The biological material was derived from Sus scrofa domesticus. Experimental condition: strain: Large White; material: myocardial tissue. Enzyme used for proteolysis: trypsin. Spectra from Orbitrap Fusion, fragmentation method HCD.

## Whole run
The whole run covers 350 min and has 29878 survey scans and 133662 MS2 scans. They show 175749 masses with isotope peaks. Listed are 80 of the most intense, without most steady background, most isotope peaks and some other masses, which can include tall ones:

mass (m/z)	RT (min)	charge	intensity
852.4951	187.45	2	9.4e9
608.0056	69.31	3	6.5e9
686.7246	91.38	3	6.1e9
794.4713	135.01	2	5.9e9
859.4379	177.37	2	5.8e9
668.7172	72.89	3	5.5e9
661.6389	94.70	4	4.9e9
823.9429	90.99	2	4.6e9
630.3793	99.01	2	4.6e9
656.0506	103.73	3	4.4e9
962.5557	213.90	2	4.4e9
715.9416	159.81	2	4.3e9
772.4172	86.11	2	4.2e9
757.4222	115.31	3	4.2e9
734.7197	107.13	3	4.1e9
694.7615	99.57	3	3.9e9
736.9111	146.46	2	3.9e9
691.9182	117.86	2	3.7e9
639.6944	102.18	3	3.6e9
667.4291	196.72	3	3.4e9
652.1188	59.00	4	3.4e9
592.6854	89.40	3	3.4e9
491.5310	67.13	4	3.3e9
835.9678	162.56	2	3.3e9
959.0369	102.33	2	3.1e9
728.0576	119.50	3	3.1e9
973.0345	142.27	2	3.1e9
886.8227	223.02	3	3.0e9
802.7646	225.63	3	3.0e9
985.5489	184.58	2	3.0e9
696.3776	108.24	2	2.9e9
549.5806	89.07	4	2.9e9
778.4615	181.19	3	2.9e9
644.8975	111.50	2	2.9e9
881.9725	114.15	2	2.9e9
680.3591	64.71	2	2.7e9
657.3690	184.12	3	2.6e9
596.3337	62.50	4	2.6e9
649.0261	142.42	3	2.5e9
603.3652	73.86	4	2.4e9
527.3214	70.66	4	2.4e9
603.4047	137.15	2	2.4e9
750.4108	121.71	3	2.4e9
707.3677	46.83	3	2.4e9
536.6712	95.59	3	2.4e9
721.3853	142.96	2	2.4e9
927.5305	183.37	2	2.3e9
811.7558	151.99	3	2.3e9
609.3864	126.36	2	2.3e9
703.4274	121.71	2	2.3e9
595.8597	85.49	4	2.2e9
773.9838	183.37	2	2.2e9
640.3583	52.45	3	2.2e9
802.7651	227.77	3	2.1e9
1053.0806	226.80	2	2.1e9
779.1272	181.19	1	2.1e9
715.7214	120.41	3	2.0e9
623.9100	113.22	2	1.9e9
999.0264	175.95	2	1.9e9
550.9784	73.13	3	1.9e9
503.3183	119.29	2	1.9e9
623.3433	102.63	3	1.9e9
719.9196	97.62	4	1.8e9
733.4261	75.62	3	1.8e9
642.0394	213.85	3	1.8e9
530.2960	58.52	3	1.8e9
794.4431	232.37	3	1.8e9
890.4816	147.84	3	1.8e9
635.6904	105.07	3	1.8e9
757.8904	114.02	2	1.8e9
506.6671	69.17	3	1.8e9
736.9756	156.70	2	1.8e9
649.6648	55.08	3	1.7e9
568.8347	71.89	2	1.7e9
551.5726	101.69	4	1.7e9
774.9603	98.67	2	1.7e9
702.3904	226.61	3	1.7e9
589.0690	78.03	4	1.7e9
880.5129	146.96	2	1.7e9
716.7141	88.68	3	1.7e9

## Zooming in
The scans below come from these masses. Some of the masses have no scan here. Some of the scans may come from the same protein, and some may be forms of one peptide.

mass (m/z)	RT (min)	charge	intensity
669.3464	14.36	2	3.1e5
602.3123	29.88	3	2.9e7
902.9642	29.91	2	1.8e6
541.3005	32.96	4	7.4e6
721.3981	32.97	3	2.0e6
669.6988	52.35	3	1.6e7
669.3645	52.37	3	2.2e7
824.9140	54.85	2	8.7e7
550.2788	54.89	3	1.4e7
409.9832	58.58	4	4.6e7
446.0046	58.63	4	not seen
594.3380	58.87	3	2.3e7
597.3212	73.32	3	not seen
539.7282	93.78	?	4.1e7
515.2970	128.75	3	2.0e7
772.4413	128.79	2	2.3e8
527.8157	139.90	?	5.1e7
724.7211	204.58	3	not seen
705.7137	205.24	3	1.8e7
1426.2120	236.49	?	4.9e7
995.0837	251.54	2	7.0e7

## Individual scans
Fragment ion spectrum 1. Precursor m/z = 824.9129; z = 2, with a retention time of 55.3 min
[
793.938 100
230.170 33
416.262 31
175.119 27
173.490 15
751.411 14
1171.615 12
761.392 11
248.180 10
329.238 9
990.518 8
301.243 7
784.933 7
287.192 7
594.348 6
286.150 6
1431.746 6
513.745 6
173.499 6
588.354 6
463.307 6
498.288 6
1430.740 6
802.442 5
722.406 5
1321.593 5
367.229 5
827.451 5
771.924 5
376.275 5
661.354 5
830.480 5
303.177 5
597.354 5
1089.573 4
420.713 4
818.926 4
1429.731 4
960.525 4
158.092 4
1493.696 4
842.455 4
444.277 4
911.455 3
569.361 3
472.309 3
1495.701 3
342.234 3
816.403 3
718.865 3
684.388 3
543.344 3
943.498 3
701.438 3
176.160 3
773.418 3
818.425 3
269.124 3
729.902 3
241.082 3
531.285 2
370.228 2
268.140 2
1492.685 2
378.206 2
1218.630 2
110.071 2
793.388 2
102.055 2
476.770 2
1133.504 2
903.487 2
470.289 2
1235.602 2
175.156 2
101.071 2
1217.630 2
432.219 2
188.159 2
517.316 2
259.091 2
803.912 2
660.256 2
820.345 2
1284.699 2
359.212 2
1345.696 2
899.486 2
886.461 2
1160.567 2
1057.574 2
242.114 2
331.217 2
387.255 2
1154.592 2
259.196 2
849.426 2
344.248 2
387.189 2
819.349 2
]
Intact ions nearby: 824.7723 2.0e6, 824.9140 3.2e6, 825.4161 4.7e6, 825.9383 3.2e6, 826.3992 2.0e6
Candidate: [+229.1629]-VSTALEEEEQER
Est. probability: 90%
Source protein: Myomesin 2 (MYOM2, A0A8D1E6J6)
Labelled peaks: y1 at 175.119; y3 at 432.219; y6 at 819.349; b1 at 329.238; b3 at 517.316; b4 at 588.354; b5 at 701.438; b6 at 830.480; y1-NH3 at 158.092; y2-H2O at 286.150; a1 at 301.243; precursor-NH3^2 at 816.403; imm(Q) at 101.071; imm(E) at 102.055; tag ion at 230.170

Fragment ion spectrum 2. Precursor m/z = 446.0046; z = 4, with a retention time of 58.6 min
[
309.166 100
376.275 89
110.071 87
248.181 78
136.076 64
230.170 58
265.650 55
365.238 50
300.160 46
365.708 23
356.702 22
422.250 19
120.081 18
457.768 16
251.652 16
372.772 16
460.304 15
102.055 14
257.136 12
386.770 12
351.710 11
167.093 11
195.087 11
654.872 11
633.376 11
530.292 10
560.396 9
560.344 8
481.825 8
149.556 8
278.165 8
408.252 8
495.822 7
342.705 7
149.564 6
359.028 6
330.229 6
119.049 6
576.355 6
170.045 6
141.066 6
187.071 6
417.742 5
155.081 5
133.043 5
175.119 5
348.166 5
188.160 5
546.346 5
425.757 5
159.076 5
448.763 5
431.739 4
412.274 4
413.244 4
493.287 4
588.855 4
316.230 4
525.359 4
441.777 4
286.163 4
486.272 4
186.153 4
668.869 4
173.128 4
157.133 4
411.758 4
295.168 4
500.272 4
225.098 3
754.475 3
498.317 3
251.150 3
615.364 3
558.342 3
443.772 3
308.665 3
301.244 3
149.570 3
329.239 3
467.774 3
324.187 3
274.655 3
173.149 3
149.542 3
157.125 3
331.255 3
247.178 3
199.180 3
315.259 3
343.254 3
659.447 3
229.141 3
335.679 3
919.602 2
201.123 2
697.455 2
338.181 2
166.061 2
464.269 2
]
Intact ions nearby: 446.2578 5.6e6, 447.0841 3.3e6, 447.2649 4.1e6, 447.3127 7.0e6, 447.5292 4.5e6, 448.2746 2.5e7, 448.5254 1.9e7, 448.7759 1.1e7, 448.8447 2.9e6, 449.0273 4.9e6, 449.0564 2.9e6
Candidate: [+229.1629]-YHSLLAAYGEAK[+229.1629]
Est. probability: 99%
Source protein: Myomesin 2 (MYOM2, A0A8D1E6J6)
Labelled peaks: y1 at 376.275; y3 at 576.355; y4 at 633.376; b2 at 530.292; b2^2 at 265.650; b3^2 at 309.166; b4^2 at 365.708; b5^2 at 422.250; b6^2 at 457.768; b7^2 at 493.287; y3-H2O at 558.342; y4-H2O at 615.364; b3-H2O^2 at 300.160; b4-H2O^2 at 356.702; b5-H2O^2 at 413.244; b6-H2O^2 at 448.763; a1 at 365.238; internal-GE-CO at 159.076; internal-SL-CO at 173.128; internal-GE at 187.071; internal-SL at 201.123; internal-HS at 225.098; internal-HSL at 338.181; imm(E) at 102.055; imm(H) at 110.071; imm(Y) at 136.076; tag ion at 230.170

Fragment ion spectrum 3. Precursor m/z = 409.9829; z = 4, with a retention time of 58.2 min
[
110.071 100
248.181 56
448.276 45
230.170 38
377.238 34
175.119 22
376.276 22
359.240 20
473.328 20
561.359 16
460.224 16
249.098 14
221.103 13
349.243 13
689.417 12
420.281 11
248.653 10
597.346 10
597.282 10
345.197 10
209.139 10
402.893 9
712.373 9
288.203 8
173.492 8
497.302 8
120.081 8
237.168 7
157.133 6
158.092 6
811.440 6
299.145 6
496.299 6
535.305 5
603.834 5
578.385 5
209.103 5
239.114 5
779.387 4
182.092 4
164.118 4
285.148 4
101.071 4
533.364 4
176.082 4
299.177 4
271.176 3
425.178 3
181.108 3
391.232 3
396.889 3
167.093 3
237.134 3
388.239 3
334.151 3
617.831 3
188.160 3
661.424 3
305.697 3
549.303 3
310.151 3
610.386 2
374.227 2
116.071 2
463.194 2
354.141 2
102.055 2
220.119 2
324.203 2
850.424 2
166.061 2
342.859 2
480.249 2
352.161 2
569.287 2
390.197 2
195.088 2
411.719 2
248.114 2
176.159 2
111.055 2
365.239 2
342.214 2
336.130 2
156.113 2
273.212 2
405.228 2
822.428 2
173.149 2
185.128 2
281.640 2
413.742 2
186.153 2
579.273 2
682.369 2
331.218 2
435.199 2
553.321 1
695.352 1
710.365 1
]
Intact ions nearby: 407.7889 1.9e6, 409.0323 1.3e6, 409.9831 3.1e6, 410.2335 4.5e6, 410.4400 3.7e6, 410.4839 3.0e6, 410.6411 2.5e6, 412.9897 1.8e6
Candidate: [+229.1629]-FALQHVDTHALR
Est. probability: 99%
Source protein: Myomesin 2 (MYOM2, A0A8D1E6J6)
Labelled peaks: y1 at 175.119; y2 at 288.203; y3 at 359.240; y4 at 496.299; y4^2 at 248.653; y5 at 597.346; y5^2 at 299.177; y6 at 712.373; y7 at 811.440; b1 at 377.238; b2 at 448.276; b3 at 561.359; b4 at 689.417; b5^2 at 413.742; y1-NH3 at 158.092; y2-NH3 at 271.176; y3-NH3 at 342.214; y6-NH3 at 695.352; b5-NH3^2 at 405.228; a1 at 349.243; a2 at 420.281; a3 at 533.364; a4 at 661.424; internal-AL-CO at 157.133; internal-HA-CO at 181.108; internal-AL at 185.128; internal-HA at 209.103; internal-HV-CO at 209.139; internal-TH-H2O at 221.103; internal-HV at 237.134; internal-TH at 239.114; internal-THA at 310.151; internal-DTH-H2O at 336.130; internal-HVD at 352.161; internal-DTH at 354.141; internal-DTHA at 425.178; imm(Q) at 101.071; imm(H) at 110.071; imm(F) at 120.081; tag ion at 230.170

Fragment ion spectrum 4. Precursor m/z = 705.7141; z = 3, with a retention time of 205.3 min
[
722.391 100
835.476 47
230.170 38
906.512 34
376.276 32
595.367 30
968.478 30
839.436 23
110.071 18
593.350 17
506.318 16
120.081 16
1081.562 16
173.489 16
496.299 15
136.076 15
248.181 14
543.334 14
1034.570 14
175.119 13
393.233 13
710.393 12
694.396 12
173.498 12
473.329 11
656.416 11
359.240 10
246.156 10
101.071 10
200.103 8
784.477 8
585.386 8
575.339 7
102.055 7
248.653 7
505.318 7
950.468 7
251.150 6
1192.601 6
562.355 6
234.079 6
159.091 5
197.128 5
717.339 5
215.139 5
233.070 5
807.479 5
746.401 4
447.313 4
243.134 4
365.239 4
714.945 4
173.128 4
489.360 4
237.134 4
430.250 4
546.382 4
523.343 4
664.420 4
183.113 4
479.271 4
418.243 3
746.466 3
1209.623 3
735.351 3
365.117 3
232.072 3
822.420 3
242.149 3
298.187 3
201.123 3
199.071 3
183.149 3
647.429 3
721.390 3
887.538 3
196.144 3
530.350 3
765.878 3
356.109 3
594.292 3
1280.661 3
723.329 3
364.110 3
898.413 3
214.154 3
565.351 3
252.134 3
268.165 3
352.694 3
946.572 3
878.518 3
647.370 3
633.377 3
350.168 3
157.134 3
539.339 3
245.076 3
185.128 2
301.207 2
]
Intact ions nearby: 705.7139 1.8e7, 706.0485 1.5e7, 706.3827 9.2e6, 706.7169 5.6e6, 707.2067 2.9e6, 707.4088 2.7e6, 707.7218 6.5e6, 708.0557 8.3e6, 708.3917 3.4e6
Candidate: [+229.1629]-YLSELAQLEEDVHLAR
Est. probability: 99%
Source protein: Myomesin 2 (MYOM2, A0A8D1E6J6)
Labelled peaks: y1 at 175.119; y2 at 246.156; y3 at 359.240; y4 at 496.299; y4^2 at 248.653; y5 at 595.367; y5^2 at 298.187; y6 at 710.393; y7 at 839.436; y8 at 968.478; y9 at 1081.562; y10 at 1209.623; y11 at 1280.661; b1 at 393.233; b2 at 506.318; b3 at 593.350; b4 at 722.391; b5 at 835.476; b6 at 906.512; b7 at 1034.570; y4-NH3 at 479.271; y8-H2O at 950.468; y10-NH3 at 1192.601; b3-H2O at 575.339; a1 at 365.239; a3 at 565.351; a4 at 694.396; a5 at 807.479; a6 at 878.518; internal-LA-CO at 157.134; internal-LS-CO at 173.128; internal-LS-H2O at 183.113; internal-LA at 185.128; internal-AQ at 200.103; internal-LS at 201.123; internal-QL-CO at 214.154; internal-EL-CO at 215.139; internal-VH at 237.134; internal-QL at 242.149; internal-EL at 243.134; internal-ED at 245.076; internal-HL at 251.150; imm(Q) at 101.071; imm(E) at 102.055; imm(H) at 110.071; imm(Y) at 136.076; tag ion at 230.170

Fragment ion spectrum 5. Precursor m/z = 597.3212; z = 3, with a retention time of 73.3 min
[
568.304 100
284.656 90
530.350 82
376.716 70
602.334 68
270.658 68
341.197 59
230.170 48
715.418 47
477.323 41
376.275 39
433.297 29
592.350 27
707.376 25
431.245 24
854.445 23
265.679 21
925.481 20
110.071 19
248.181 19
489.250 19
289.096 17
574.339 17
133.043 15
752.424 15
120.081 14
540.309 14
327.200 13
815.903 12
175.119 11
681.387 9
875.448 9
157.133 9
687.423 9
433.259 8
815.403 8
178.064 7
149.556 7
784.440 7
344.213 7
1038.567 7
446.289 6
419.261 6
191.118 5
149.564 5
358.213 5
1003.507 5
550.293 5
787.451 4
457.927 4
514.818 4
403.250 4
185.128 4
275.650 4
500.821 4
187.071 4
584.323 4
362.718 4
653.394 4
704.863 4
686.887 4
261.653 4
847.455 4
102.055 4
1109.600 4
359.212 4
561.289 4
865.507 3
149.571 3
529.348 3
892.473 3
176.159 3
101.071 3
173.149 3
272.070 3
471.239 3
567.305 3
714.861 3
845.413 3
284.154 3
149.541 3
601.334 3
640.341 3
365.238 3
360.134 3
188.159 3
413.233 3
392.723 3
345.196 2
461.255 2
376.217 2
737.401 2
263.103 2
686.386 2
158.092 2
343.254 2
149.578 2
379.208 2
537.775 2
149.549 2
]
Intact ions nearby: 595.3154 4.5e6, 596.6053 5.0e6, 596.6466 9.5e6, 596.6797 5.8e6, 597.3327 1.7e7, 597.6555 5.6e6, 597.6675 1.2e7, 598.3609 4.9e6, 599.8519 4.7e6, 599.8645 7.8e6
Candidate: [+229.1629]-DGSLIC[+57.0215]QAGEPGK[+229.1629]
Est. probability: 99%
Source protein: Myomesin 2 (MYOM2, A0A8D1E6J6)
Labelled peaks: y1 at 376.275; y2 at 433.297; y3 at 530.350; y3^2 at 265.679; y6 at 787.451; b1 at 345.196; b3 at 489.250; b4 at 602.334; b5 at 715.418; b6 at 875.448; b7 at 1003.507; b3-H2O at 471.239; b4-H2O at 584.323; a3 at 461.255; a4 at 574.339; a5 at 687.423; a6 at 847.455; internal-C[+57.0215]QA at 360.134; imm(Q) at 101.071; imm(E) at 102.055; imm(C(cam)) at 133.043; tag ion at 230.170
Probable second peptide in the scan: [+229.1629]-NSHIAIAFDDTK[+229.1629] [z=3] - b2 at 431.245; y2 at 477.323; b3 at 568.304; y3 at 592.350; b4 at 681.387; y4 at 707.376; b5 at 752.424; y5 at 854.445; b6 at 865.507; y6 at 925.481; y7 at 1038.567; y8 at 1109.600

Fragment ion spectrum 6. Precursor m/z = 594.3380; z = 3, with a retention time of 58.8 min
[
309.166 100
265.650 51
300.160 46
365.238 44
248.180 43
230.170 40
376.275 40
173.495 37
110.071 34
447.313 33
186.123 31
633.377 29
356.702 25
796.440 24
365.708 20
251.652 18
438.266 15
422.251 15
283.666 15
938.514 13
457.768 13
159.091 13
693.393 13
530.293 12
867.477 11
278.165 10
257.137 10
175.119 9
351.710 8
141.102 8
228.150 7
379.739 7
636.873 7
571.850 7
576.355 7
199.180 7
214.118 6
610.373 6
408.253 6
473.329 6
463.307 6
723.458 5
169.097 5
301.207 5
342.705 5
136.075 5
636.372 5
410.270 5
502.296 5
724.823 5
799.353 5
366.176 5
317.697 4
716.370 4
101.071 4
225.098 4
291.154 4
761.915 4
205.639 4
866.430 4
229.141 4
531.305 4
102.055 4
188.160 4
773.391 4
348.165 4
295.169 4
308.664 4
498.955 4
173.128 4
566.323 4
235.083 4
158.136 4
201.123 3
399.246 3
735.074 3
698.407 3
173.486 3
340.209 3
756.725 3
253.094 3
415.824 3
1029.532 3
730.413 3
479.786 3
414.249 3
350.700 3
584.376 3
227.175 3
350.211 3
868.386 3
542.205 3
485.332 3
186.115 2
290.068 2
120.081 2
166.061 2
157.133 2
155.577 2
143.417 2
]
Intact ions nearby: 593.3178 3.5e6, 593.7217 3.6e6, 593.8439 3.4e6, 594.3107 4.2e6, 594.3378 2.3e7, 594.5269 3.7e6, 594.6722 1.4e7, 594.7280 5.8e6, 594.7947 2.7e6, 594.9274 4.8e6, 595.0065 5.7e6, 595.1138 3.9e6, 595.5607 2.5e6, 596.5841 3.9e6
The same neutral mass as scan 2, at another charge and at about the same time. The peaks in common include scan 2's b2^2, b3^2, b4^2, b5^2, b6^2, y1, y3 and y4.
Candidate: [+229.1629]-YHSLLAAYGEAK[+229.1629]
Est. probability: 99%
Source protein: Myomesin 2 (MYOM2, A0A8D1E6J6)
Labelled peaks: y1 at 376.275; y2 at 447.313; y3 at 576.355; y4 at 633.377; y5 at 796.440; y6 at 867.477; y7 at 938.514; b2 at 530.293; b2^2 at 265.650; b3^2 at 309.166; b4 at 730.413; b4^2 at 365.708; b5^2 at 422.251; b6^2 at 457.768; b3-H2O^2 at 300.160; b4-H2O^2 at 356.702; a1 at 365.238; a2 at 502.296; internal-SL-CO at 173.128; internal-LL-CO at 199.180; internal-SL at 201.123; internal-HS at 225.098; internal-LL at 227.175; imm(E) at 102.055; imm(H) at 110.071; imm(Y) at 136.075; tag ion at 230.170

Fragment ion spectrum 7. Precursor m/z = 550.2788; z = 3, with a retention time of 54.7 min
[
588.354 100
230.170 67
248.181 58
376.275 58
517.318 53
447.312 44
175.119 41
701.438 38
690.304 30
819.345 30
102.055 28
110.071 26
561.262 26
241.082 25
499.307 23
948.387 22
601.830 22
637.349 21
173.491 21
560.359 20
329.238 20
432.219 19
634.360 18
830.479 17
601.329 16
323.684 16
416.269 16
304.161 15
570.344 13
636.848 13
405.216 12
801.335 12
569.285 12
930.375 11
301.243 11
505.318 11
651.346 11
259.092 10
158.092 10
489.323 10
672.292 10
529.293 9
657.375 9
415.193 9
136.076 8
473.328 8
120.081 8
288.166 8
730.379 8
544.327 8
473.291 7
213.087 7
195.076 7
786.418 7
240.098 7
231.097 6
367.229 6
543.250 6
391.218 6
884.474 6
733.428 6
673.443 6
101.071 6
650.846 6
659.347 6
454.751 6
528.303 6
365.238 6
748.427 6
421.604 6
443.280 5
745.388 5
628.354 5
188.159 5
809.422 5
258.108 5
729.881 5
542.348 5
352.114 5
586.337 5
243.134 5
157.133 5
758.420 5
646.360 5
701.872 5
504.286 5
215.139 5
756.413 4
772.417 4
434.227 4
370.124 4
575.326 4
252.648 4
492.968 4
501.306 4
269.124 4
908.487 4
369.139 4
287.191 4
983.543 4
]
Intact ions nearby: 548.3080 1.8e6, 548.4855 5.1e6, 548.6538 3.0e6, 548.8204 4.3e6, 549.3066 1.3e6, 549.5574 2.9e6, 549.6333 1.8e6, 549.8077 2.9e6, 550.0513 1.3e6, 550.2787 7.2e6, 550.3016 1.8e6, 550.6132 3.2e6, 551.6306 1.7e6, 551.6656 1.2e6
The same neutral mass as scan 1, in a different charge state. Shared peaks include scan 1's b1, b3, b4, b5, b6, y1, y3 and y6.
Candidate: [+229.1629]-VSTALEEEEQER
Est. probability: 99%
Source protein: Myomesin 2 (MYOM2, A0A8D1E6J6)
Labelled peaks: y1 at 175.119; y2 at 304.161; y3 at 432.219; y4 at 561.262; y5 at 690.304; y6 at 819.345; y7 at 948.387; b1 at 329.238; b2 at 416.269; b3 at 517.318; b4 at 588.354; b5 at 701.438; b6 at 830.479; y1-NH3 at 158.092; y3-NH3 at 415.193; y4-H2O at 543.250; y5-H2O at 672.292; y6-H2O at 801.335; y7-H2O at 930.375; b3-H2O at 499.307; b4-H2O at 570.344; a1 at 301.243; a3 at 489.323; a4 at 560.359; a5 at 673.443; imm(Q) at 101.071; imm(E) at 102.055; tag ion at 230.170

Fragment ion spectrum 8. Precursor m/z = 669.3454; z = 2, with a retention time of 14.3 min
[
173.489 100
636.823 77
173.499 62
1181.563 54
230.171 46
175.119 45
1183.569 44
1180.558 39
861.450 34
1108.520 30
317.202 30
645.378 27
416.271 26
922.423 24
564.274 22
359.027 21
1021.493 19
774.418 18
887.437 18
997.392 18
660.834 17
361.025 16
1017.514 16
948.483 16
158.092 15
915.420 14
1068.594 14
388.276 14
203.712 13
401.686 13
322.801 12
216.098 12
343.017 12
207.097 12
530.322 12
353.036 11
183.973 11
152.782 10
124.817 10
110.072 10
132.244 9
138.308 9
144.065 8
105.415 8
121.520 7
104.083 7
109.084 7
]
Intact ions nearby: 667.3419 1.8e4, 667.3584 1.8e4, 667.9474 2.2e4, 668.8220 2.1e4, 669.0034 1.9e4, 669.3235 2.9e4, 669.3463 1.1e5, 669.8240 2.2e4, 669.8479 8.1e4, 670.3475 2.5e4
Candidate: [+229.1629]-SVTQESSSQR
Est. probability: 99%
Source protein: Myomesin 2 (MYOM2, A0A8D1E6J6)
Labelled peaks: y1 at 175.119; y5 at 564.274; y8 at 922.423; y9 at 1021.493; b1 at 317.202; b2 at 416.271; b4 at 645.378; b5 at 774.418; b6 at 861.450; b7 at 948.483; y1-NH3 at 158.092; b8-H2O at 1017.514; a2 at 388.276; precursor-NH3^2 at 660.834; tag ion at 230.171

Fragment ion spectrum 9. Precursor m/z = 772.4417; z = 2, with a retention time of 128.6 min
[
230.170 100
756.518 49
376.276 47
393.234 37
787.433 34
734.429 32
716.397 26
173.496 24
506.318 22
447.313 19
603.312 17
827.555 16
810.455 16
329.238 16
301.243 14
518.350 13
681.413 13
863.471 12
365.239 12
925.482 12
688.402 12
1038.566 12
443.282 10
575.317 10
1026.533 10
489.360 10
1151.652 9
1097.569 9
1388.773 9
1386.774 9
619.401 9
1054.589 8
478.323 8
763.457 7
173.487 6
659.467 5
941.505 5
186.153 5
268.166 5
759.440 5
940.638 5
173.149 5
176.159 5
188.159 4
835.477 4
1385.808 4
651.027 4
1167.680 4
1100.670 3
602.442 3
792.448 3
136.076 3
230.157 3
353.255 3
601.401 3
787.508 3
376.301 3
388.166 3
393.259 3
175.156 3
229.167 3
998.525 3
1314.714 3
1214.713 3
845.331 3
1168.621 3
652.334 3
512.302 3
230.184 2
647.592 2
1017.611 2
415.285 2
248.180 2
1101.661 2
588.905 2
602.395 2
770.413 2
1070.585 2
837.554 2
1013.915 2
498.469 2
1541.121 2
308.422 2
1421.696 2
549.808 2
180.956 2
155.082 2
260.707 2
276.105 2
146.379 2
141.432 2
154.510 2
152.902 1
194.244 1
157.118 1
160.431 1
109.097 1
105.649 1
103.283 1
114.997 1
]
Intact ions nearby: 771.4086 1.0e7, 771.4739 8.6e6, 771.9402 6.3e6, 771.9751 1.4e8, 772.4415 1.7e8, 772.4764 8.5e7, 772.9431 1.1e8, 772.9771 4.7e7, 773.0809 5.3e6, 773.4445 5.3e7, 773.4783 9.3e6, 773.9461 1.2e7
Candidate: [+229.1629]-YLLDEYAAK[+229.1629]
Est. probability: 99%
Source protein: Myomesin 2 (MYOM2, A0A8D1E6J6)
Labelled peaks: y1 at 376.276; y2 at 447.313; y3 at 518.350; y4 at 681.413; y5 at 810.455; y6 at 925.482; y7 at 1038.566; y8 at 1151.652; b1 at 393.234; b2 at 506.318; b3 at 619.401; b4 at 734.429; b5 at 863.471; b6 at 1026.533; b7 at 1097.569; y5-H2O at 792.448; a1 at 365.239; a2 at 478.323; a5 at 835.477; imm(Y) at 136.076; tag ion at 230.170
Probable second peptide in the scan: [+229.1629]-VNC[+57.0215]LAPGLIK[+229.1629] [z=2] - b2 at 443.282; y2 at 489.360; y3 at 602.442; b3 at 603.312; y4 at 659.467; b4 at 716.397; y5 at 756.518; b5 at 787.433; y6 at 827.555; y7 at 940.638; b7 at 941.505; b8 at 1054.589; y8 at 1100.670; b9 at 1167.680; y9 at 1214.713

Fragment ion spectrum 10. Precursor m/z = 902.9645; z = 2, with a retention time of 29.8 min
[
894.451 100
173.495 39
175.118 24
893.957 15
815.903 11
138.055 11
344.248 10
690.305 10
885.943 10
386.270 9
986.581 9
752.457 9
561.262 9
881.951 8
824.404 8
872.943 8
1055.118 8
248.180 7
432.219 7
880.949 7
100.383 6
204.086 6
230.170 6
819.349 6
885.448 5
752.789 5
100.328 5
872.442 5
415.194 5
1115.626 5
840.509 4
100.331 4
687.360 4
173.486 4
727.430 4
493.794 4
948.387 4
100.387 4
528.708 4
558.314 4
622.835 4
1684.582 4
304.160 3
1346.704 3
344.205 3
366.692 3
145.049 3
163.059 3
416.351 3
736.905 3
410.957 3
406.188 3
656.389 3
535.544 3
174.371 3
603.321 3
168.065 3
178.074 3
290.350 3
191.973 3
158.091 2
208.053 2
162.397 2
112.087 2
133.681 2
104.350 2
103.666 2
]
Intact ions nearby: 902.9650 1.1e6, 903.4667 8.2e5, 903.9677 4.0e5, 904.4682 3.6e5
Relative to scan 7, this peptide measures about 156.10 Da heavier. The peaks in common include scan 7's y1, y2, y3, y4, y5, y6 and y7. Shifted by that mass: that scan's b6 to 986.581 (b7 here).
Candidate: [+229.1629]-RVSTALEEEEQER
Est. probability: 99%
Source protein: Myomesin 2 (MYOM2, A0A8D1E6J6)
Labelled peaks: y1 at 175.118; y2 at 304.160; y3 at 432.219; y4 at 561.262; y5 at 690.305; y6 at 819.349; y7 at 948.387; b1 at 386.270; b7 at 986.581; b7^2 at 493.794; b8 at 1115.626; b8^2 at 558.314; b9^2 at 622.835; b10^2 at 687.360; b12^2 at 815.903; y1-NH3 at 158.091; y3-NH3 at 415.194; b4-NH3 at 656.389; b5-NH3 at 727.430; b6-NH3 at 840.509; precursor-H2O^2 at 893.957; precursor-NH3^2 at 894.451; imm(R-NH3) at 112.087; tag ion at 230.170

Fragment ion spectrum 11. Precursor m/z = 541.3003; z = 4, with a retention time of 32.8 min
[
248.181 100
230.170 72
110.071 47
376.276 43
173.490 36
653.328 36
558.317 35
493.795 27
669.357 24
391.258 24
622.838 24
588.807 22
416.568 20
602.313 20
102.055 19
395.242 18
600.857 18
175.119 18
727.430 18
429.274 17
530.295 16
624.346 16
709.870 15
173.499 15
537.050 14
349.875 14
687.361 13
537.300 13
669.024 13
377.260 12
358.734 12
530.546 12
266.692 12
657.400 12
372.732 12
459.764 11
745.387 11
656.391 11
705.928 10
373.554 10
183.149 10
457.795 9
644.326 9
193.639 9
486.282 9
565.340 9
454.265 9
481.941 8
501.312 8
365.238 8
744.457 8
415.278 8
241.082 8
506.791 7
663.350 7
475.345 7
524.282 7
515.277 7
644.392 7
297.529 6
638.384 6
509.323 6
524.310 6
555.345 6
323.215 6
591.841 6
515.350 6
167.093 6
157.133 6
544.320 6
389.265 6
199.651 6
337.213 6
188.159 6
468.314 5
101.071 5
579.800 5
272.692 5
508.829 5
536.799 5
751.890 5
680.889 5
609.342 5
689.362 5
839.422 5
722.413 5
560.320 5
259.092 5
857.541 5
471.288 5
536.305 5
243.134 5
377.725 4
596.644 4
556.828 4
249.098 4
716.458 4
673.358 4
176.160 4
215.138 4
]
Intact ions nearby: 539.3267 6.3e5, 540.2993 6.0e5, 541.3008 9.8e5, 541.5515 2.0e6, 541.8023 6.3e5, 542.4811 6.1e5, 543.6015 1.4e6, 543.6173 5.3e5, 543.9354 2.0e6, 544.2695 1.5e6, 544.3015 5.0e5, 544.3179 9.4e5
Relative to scan 10, the neutral mass is about 357.26 Da heavier. Recurring here: scan 10's b7^2, b8^2, b9^2 and b10^2.
Candidate: [+229.1629]-RVSTALEEEEQERK[+229.1629]
Est. probability: 99%
Source protein: Myomesin 2 (MYOM2, A0A8D1E6J6)
Labelled peaks: y1 at 376.276; y2^2 at 266.692; y4^2 at 395.242; y5^2 at 459.764; y6^2 at 524.282; y7^2 at 588.807; y8^2 at 653.328; y9^2 at 709.870; y10^2 at 745.387; y12^2 at 839.422; b1^2 at 193.639; b4^2 at 337.213; b5 at 744.457; b5^2 at 372.732; b6 at 857.541; b6^2 at 429.274; b7^2 at 493.795; b8^2 at 558.317; b9^2 at 622.838; b10^2 at 687.361; y2-NH3 at 515.350; y3-NH3 at 644.392; y6-H2O^2 at 515.277; y7-H2O^2 at 579.800; y8-H2O^2 at 644.326; b2-NH3 at 468.314; b3-NH3 at 555.345; b4-NH3 at 656.391; b5-NH3 at 727.430; a5 at 716.458; precursor-H2O^4 at 536.799; precursor-NH3^4 at 537.050; imm(Q) at 101.071; imm(E) at 102.055; tag ion at 230.170; precursor-NH3^4 M+1 at 537.300

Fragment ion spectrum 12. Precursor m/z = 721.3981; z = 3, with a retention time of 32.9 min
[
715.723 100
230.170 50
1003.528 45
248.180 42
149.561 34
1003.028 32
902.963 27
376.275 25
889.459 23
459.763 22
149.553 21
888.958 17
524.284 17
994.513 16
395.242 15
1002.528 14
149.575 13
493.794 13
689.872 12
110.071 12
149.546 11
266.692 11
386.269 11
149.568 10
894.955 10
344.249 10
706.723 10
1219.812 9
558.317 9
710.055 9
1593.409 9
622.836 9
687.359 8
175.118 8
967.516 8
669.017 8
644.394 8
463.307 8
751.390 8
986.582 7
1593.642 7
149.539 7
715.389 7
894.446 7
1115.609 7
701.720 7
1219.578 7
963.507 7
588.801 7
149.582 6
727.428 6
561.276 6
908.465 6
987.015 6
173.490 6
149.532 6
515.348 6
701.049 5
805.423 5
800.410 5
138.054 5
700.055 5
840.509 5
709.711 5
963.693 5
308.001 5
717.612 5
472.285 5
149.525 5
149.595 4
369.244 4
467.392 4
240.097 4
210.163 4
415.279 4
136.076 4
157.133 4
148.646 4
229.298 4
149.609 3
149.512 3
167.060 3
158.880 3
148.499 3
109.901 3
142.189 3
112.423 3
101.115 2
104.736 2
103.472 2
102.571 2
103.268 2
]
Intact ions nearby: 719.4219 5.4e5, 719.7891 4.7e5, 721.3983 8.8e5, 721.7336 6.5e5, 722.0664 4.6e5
The same neutral mass as scan 11, at another charge and at about the same time. The peaks in common include scan 11's b9^2, b10^2, y1, y2^2, y4^2, y5^2, y6^2 and y7^2.
Candidate: [+229.1629]-RVSTALEEEEQERK[+229.1629]
Est. probability: 99%
Source protein: Myomesin 2 (MYOM2, A0A8D1E6J6)
Labelled peaks: y1 at 376.275; y2^2 at 266.692; y4^2 at 395.242; y5^2 at 459.763; y6^2 at 524.284; y7^2 at 588.801; y13^2 at 888.958; b1 at 386.269; b7 at 986.582; b7^2 at 493.794; b8^2 at 558.317; b9^2 at 622.836; b10^2 at 687.359; b11^2 at 751.390; y2-NH3 at 515.348; y3-NH3 at 644.394; b5-NH3 at 727.428; b6-NH3 at 840.509; precursor-H2O^3 at 715.389; precursor-NH3^3 at 715.723; tag ion at 230.170; y13^2 M+1 at 889.459

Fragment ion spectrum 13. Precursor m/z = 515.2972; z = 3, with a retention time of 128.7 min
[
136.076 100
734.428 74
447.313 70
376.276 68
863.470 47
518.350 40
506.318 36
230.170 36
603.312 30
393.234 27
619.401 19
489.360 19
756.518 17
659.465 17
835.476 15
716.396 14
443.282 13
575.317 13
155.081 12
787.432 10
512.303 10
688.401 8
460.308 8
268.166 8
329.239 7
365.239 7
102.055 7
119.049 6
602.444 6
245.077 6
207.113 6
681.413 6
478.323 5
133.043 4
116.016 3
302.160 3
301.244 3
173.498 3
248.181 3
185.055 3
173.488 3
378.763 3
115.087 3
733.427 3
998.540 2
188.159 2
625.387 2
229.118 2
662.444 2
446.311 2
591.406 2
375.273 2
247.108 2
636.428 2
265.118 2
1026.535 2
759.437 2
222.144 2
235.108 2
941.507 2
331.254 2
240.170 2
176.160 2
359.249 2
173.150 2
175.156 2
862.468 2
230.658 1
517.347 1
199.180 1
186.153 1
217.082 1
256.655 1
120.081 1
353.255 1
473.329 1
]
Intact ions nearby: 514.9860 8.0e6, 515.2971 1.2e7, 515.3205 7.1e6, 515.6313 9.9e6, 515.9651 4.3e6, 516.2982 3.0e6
The same neutral mass as scan 9, at another charge and at about the same time. Shared peaks include scan 9's b3, b4, b5, b6, y1, y2, y3 and y4.
Candidate: [+229.1629]-YLLDEYAAK[+229.1629]
Est. probability: 99%
Source protein: Myomesin 2 (MYOM2, A0A8D1E6J6)
Labelled peaks: y1 at 376.276; y2 at 447.313; y3 at 518.350; y4 at 681.413; b1 at 393.234; b2 at 506.318; b3 at 619.401; b4 at 734.428; b5 at 863.470; b6 at 1026.535; y1-NH3 at 359.249; a1 at 365.239; a2 at 478.323; a3 at 591.406; a5 at 835.476; a6 at 998.540; internal-YA-CO at 207.113; internal-DE-CO at 217.082; internal-LD at 229.118; internal-YA at 235.108; internal-DE at 245.077; imm(E) at 102.055; imm(Y) at 136.076; tag ion at 230.170
Probable second peptide in the scan: [+229.1629]-VNC[+57.0215]LAPGLIK[+229.1629] [z=3] - b2 at 443.282; y2 at 489.360; y3 at 602.444; b3 at 603.312; y4 at 659.465; b4 at 716.396; y5 at 756.518; b5 at 787.432; b7 at 941.507

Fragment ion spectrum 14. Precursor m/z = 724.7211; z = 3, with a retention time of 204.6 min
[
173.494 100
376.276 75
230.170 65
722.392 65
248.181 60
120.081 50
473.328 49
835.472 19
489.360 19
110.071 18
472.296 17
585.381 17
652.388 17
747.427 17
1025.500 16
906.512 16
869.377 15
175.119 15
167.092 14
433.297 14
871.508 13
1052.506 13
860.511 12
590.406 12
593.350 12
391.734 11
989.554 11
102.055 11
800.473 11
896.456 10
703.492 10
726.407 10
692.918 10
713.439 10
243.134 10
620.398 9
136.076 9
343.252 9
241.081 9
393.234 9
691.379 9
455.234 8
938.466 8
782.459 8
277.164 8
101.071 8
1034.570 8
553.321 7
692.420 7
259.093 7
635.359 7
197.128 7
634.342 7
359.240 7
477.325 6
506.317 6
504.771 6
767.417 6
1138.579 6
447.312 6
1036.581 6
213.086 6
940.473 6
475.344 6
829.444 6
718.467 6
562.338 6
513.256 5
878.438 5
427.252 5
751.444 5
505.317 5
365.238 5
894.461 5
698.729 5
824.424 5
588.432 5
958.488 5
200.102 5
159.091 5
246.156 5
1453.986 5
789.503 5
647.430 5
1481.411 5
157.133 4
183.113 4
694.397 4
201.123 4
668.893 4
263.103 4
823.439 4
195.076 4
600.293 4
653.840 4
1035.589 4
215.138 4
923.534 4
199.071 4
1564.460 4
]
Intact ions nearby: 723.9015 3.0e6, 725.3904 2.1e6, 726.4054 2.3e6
Compared with scan 4, the neutral mass is about 57.02 Da heavier. The peaks in common include scan 4's b3, b4, b5, b6, b7, y1, y2 and y3. Shifted by that mass, divided by the ion's charge: that scan's y4 to 553.321, y4^2 to 277.164, y5 to 652.388, y6 to 767.417, y7 to 896.456.
Candidate: [+229.1629]-YLSELAQLEEDVH[+57.0215]LAR
Est. probability: 90%
Source protein: Myomesin 2 (MYOM2, A0A8D1E6J6)
Labelled peaks: y1 at 175.119; y2 at 246.156; y3 at 359.240; y4 at 553.321; y4^2 at 277.164; y5 at 652.388; y6 at 767.417; y7 at 896.456; y8 at 1025.500; y8^2 at 513.256; y9 at 1138.579; b1 at 393.234; b2 at 506.317; b3 at 593.350; b4 at 722.392; b5 at 835.472; b6 at 906.512; b7 at 1034.570; y5-NH3 at 635.359; y7-H2O at 878.438; a1 at 365.238; a4 at 694.397; imm(Q) at 101.071; imm(E) at 102.055; imm(H) at 110.071; imm(Y) at 136.076; tag ion at 230.170

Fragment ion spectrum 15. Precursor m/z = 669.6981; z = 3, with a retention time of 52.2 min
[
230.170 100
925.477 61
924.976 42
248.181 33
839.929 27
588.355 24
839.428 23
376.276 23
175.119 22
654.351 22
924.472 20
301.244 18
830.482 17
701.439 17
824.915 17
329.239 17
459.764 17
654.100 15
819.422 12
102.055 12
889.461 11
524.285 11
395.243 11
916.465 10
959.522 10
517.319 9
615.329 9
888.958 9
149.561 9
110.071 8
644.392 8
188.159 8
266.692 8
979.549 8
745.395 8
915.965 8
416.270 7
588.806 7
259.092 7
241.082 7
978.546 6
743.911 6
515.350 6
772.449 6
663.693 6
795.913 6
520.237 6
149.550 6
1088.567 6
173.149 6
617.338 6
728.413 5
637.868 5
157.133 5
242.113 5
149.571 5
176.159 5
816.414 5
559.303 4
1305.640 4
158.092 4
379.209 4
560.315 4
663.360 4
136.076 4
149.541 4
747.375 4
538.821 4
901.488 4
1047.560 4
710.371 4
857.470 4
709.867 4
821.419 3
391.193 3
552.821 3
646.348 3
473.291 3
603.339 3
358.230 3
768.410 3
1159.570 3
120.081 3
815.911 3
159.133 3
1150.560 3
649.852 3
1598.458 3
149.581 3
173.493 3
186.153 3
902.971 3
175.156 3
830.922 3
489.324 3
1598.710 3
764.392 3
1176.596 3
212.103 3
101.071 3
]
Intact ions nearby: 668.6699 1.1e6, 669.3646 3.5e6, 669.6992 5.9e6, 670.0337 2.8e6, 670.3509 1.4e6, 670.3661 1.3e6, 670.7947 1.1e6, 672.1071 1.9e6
Candidate: [+229.1629]-VSTALEEEEQERK[+229.1629] at M+1
Est. probability: 99%
Source protein: Myomesin 2 (MYOM2, A0A8D1E6J6)
Labelled peaks: y1 at 376.276; y2^2 at 266.692; y4^2 at 395.243; y5^2 at 459.764; y6 at 1047.560; y6^2 at 524.285; y7 at 1176.596; y7^2 at 588.806; y8 at 1305.640; y9^2 at 709.867; y10^2 at 745.395; y11^2 at 795.913; y12^2 at 839.428; b1 at 329.239; b2 at 416.270; b3 at 517.319; b4 at 588.355; b5 at 701.439; b6 at 830.482; b7 at 959.522; b8 at 1088.567; b12^2 at 815.911; y2-NH3 at 515.350; y3-NH3 at 644.392; y4-NH3 at 772.449; y5-NH3 at 901.488; y7-NH3 at 1159.570; y12-NH3^2 at 830.922; a1 at 301.244; a3 at 489.324; precursor-H2O^3 at 663.360; precursor-NH3^3 at 663.693; imm(Q) at 101.071; imm(E) at 102.055; tag ion at 230.170; y9^2 M+1 at 710.371; b12^2 M+1 at 816.414; y12^2 M+1 at 839.929

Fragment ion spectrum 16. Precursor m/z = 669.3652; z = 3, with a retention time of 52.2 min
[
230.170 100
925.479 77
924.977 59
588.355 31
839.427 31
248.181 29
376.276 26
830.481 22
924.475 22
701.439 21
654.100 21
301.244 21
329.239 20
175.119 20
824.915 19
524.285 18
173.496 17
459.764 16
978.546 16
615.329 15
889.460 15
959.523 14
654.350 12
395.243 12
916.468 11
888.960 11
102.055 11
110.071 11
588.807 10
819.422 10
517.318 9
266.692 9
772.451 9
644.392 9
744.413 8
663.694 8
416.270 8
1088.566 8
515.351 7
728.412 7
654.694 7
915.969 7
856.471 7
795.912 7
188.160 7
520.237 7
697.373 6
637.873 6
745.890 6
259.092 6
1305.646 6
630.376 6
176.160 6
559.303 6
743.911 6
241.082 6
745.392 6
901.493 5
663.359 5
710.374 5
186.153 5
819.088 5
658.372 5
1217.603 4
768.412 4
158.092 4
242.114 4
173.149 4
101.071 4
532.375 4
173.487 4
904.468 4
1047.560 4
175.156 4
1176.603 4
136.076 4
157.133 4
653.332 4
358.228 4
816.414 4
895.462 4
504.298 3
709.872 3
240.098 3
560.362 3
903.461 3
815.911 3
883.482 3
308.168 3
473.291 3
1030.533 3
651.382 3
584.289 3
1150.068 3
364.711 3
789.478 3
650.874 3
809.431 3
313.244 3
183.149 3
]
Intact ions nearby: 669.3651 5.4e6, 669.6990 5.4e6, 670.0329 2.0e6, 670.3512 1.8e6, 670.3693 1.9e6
Compared with scan 11, this peptide measures about 156.10 Da lighter. Recurring here: scan 11's y4^2, y5^2, y6^2, y7^2, y8^2, y9^2, y10^2 and y12^2. Shifted by that mass: that scan's b5 to 588.355 (b4 here), b6 to 701.439 (b5 here).
Candidate: [+229.1629]-VSTALEEEEQERK[+229.1629]
Est. probability: 99%
Source protein: Myomesin 2 (MYOM2, A0A8D1E6J6)
Labelled peaks: y1 at 376.276; y2 at 532.375; y2^2 at 266.692; y4 at 789.478; y4^2 at 395.243; y5^2 at 459.764; y6 at 1047.560; y6^2 at 524.285; y7 at 1176.603; y7^2 at 588.807; y8 at 1305.646; y8^2 at 653.332; y9^2 at 709.872; y10^2 at 745.392; y11^2 at 795.912; y12^2 at 839.427; b1 at 329.239; b2 at 416.270; b3 at 517.318; b4 at 588.355; b5 at 701.439; b6 at 830.481; b7 at 959.523; b8 at 1088.566; b9 at 1217.603; b12^2 at 815.911; y2-NH3 at 515.351; y3-NH3 at 644.392; y4-NH3 at 772.451; y5-NH3 at 901.493; y6-NH3 at 1030.533; a1 at 301.244; a4 at 560.362; precursor-H2O^3 at 663.359; precursor-NH3^3 at 663.694; imm(Q) at 101.071; imm(E) at 102.055; tag ion at 230.170; y9^2 M+1 at 710.374; y10^2 M+1 at 745.890; b12^2 M+1 at 816.414

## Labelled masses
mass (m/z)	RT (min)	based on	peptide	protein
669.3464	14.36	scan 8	[+229.1629]-SVTQESSSQR	MYOM2
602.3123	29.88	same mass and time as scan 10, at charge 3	[+229.1629]-RVSTALEEEEQER	MYOM2
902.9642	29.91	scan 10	[+229.1629]-RVSTALEEEEQER	MYOM2
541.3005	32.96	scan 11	[+229.1629]-RVSTALEEEEQERK[+229.1629]	MYOM2
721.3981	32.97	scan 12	[+229.1629]-RVSTALEEEEQERK[+229.1629]	MYOM2
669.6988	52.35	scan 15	[+229.1629]-VSTALEEEEQERK[+229.1629] at M+1	MYOM2
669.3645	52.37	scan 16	[+229.1629]-VSTALEEEEQERK[+229.1629]	MYOM2
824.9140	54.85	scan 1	[+229.1629]-VSTALEEEEQER	MYOM2
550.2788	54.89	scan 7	[+229.1629]-VSTALEEEEQER	MYOM2
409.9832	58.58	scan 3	[+229.1629]-FALQHVDTHALR	MYOM2
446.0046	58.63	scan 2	[+229.1629]-YHSLLAAYGEAK[+229.1629]	MYOM2
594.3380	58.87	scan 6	[+229.1629]-YHSLLAAYGEAK[+229.1629]	MYOM2
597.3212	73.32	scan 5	[+229.1629]-DGSLIC[+57.0215]QAGEPGK[+229.1629]	MYOM2
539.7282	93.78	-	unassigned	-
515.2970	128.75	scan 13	[+229.1629]-YLLDEYAAK[+229.1629]	MYOM2
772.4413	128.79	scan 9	[+229.1629]-YLLDEYAAK[+229.1629]	MYOM2
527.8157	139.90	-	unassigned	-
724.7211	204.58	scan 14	[+229.1629]-YLSELAQLEEDVH[+57.0215]LAR	MYOM2
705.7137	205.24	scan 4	[+229.1629]-YLSELAQLEEDVHLAR	MYOM2
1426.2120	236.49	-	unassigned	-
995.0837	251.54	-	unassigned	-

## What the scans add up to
- Scans 1, 2, 3, 4, 5, 6, 7, 8, 9, 10, 11, 12, 13, 14, 15 and 16: 10 peptides of Myomesin 2 (MYOM2, A0A8D1E6J6). These scans cover residues 34-42, 54-63, 87-100, 103-114, 118-133, 143-154 and 212-224 of its 1484 residues.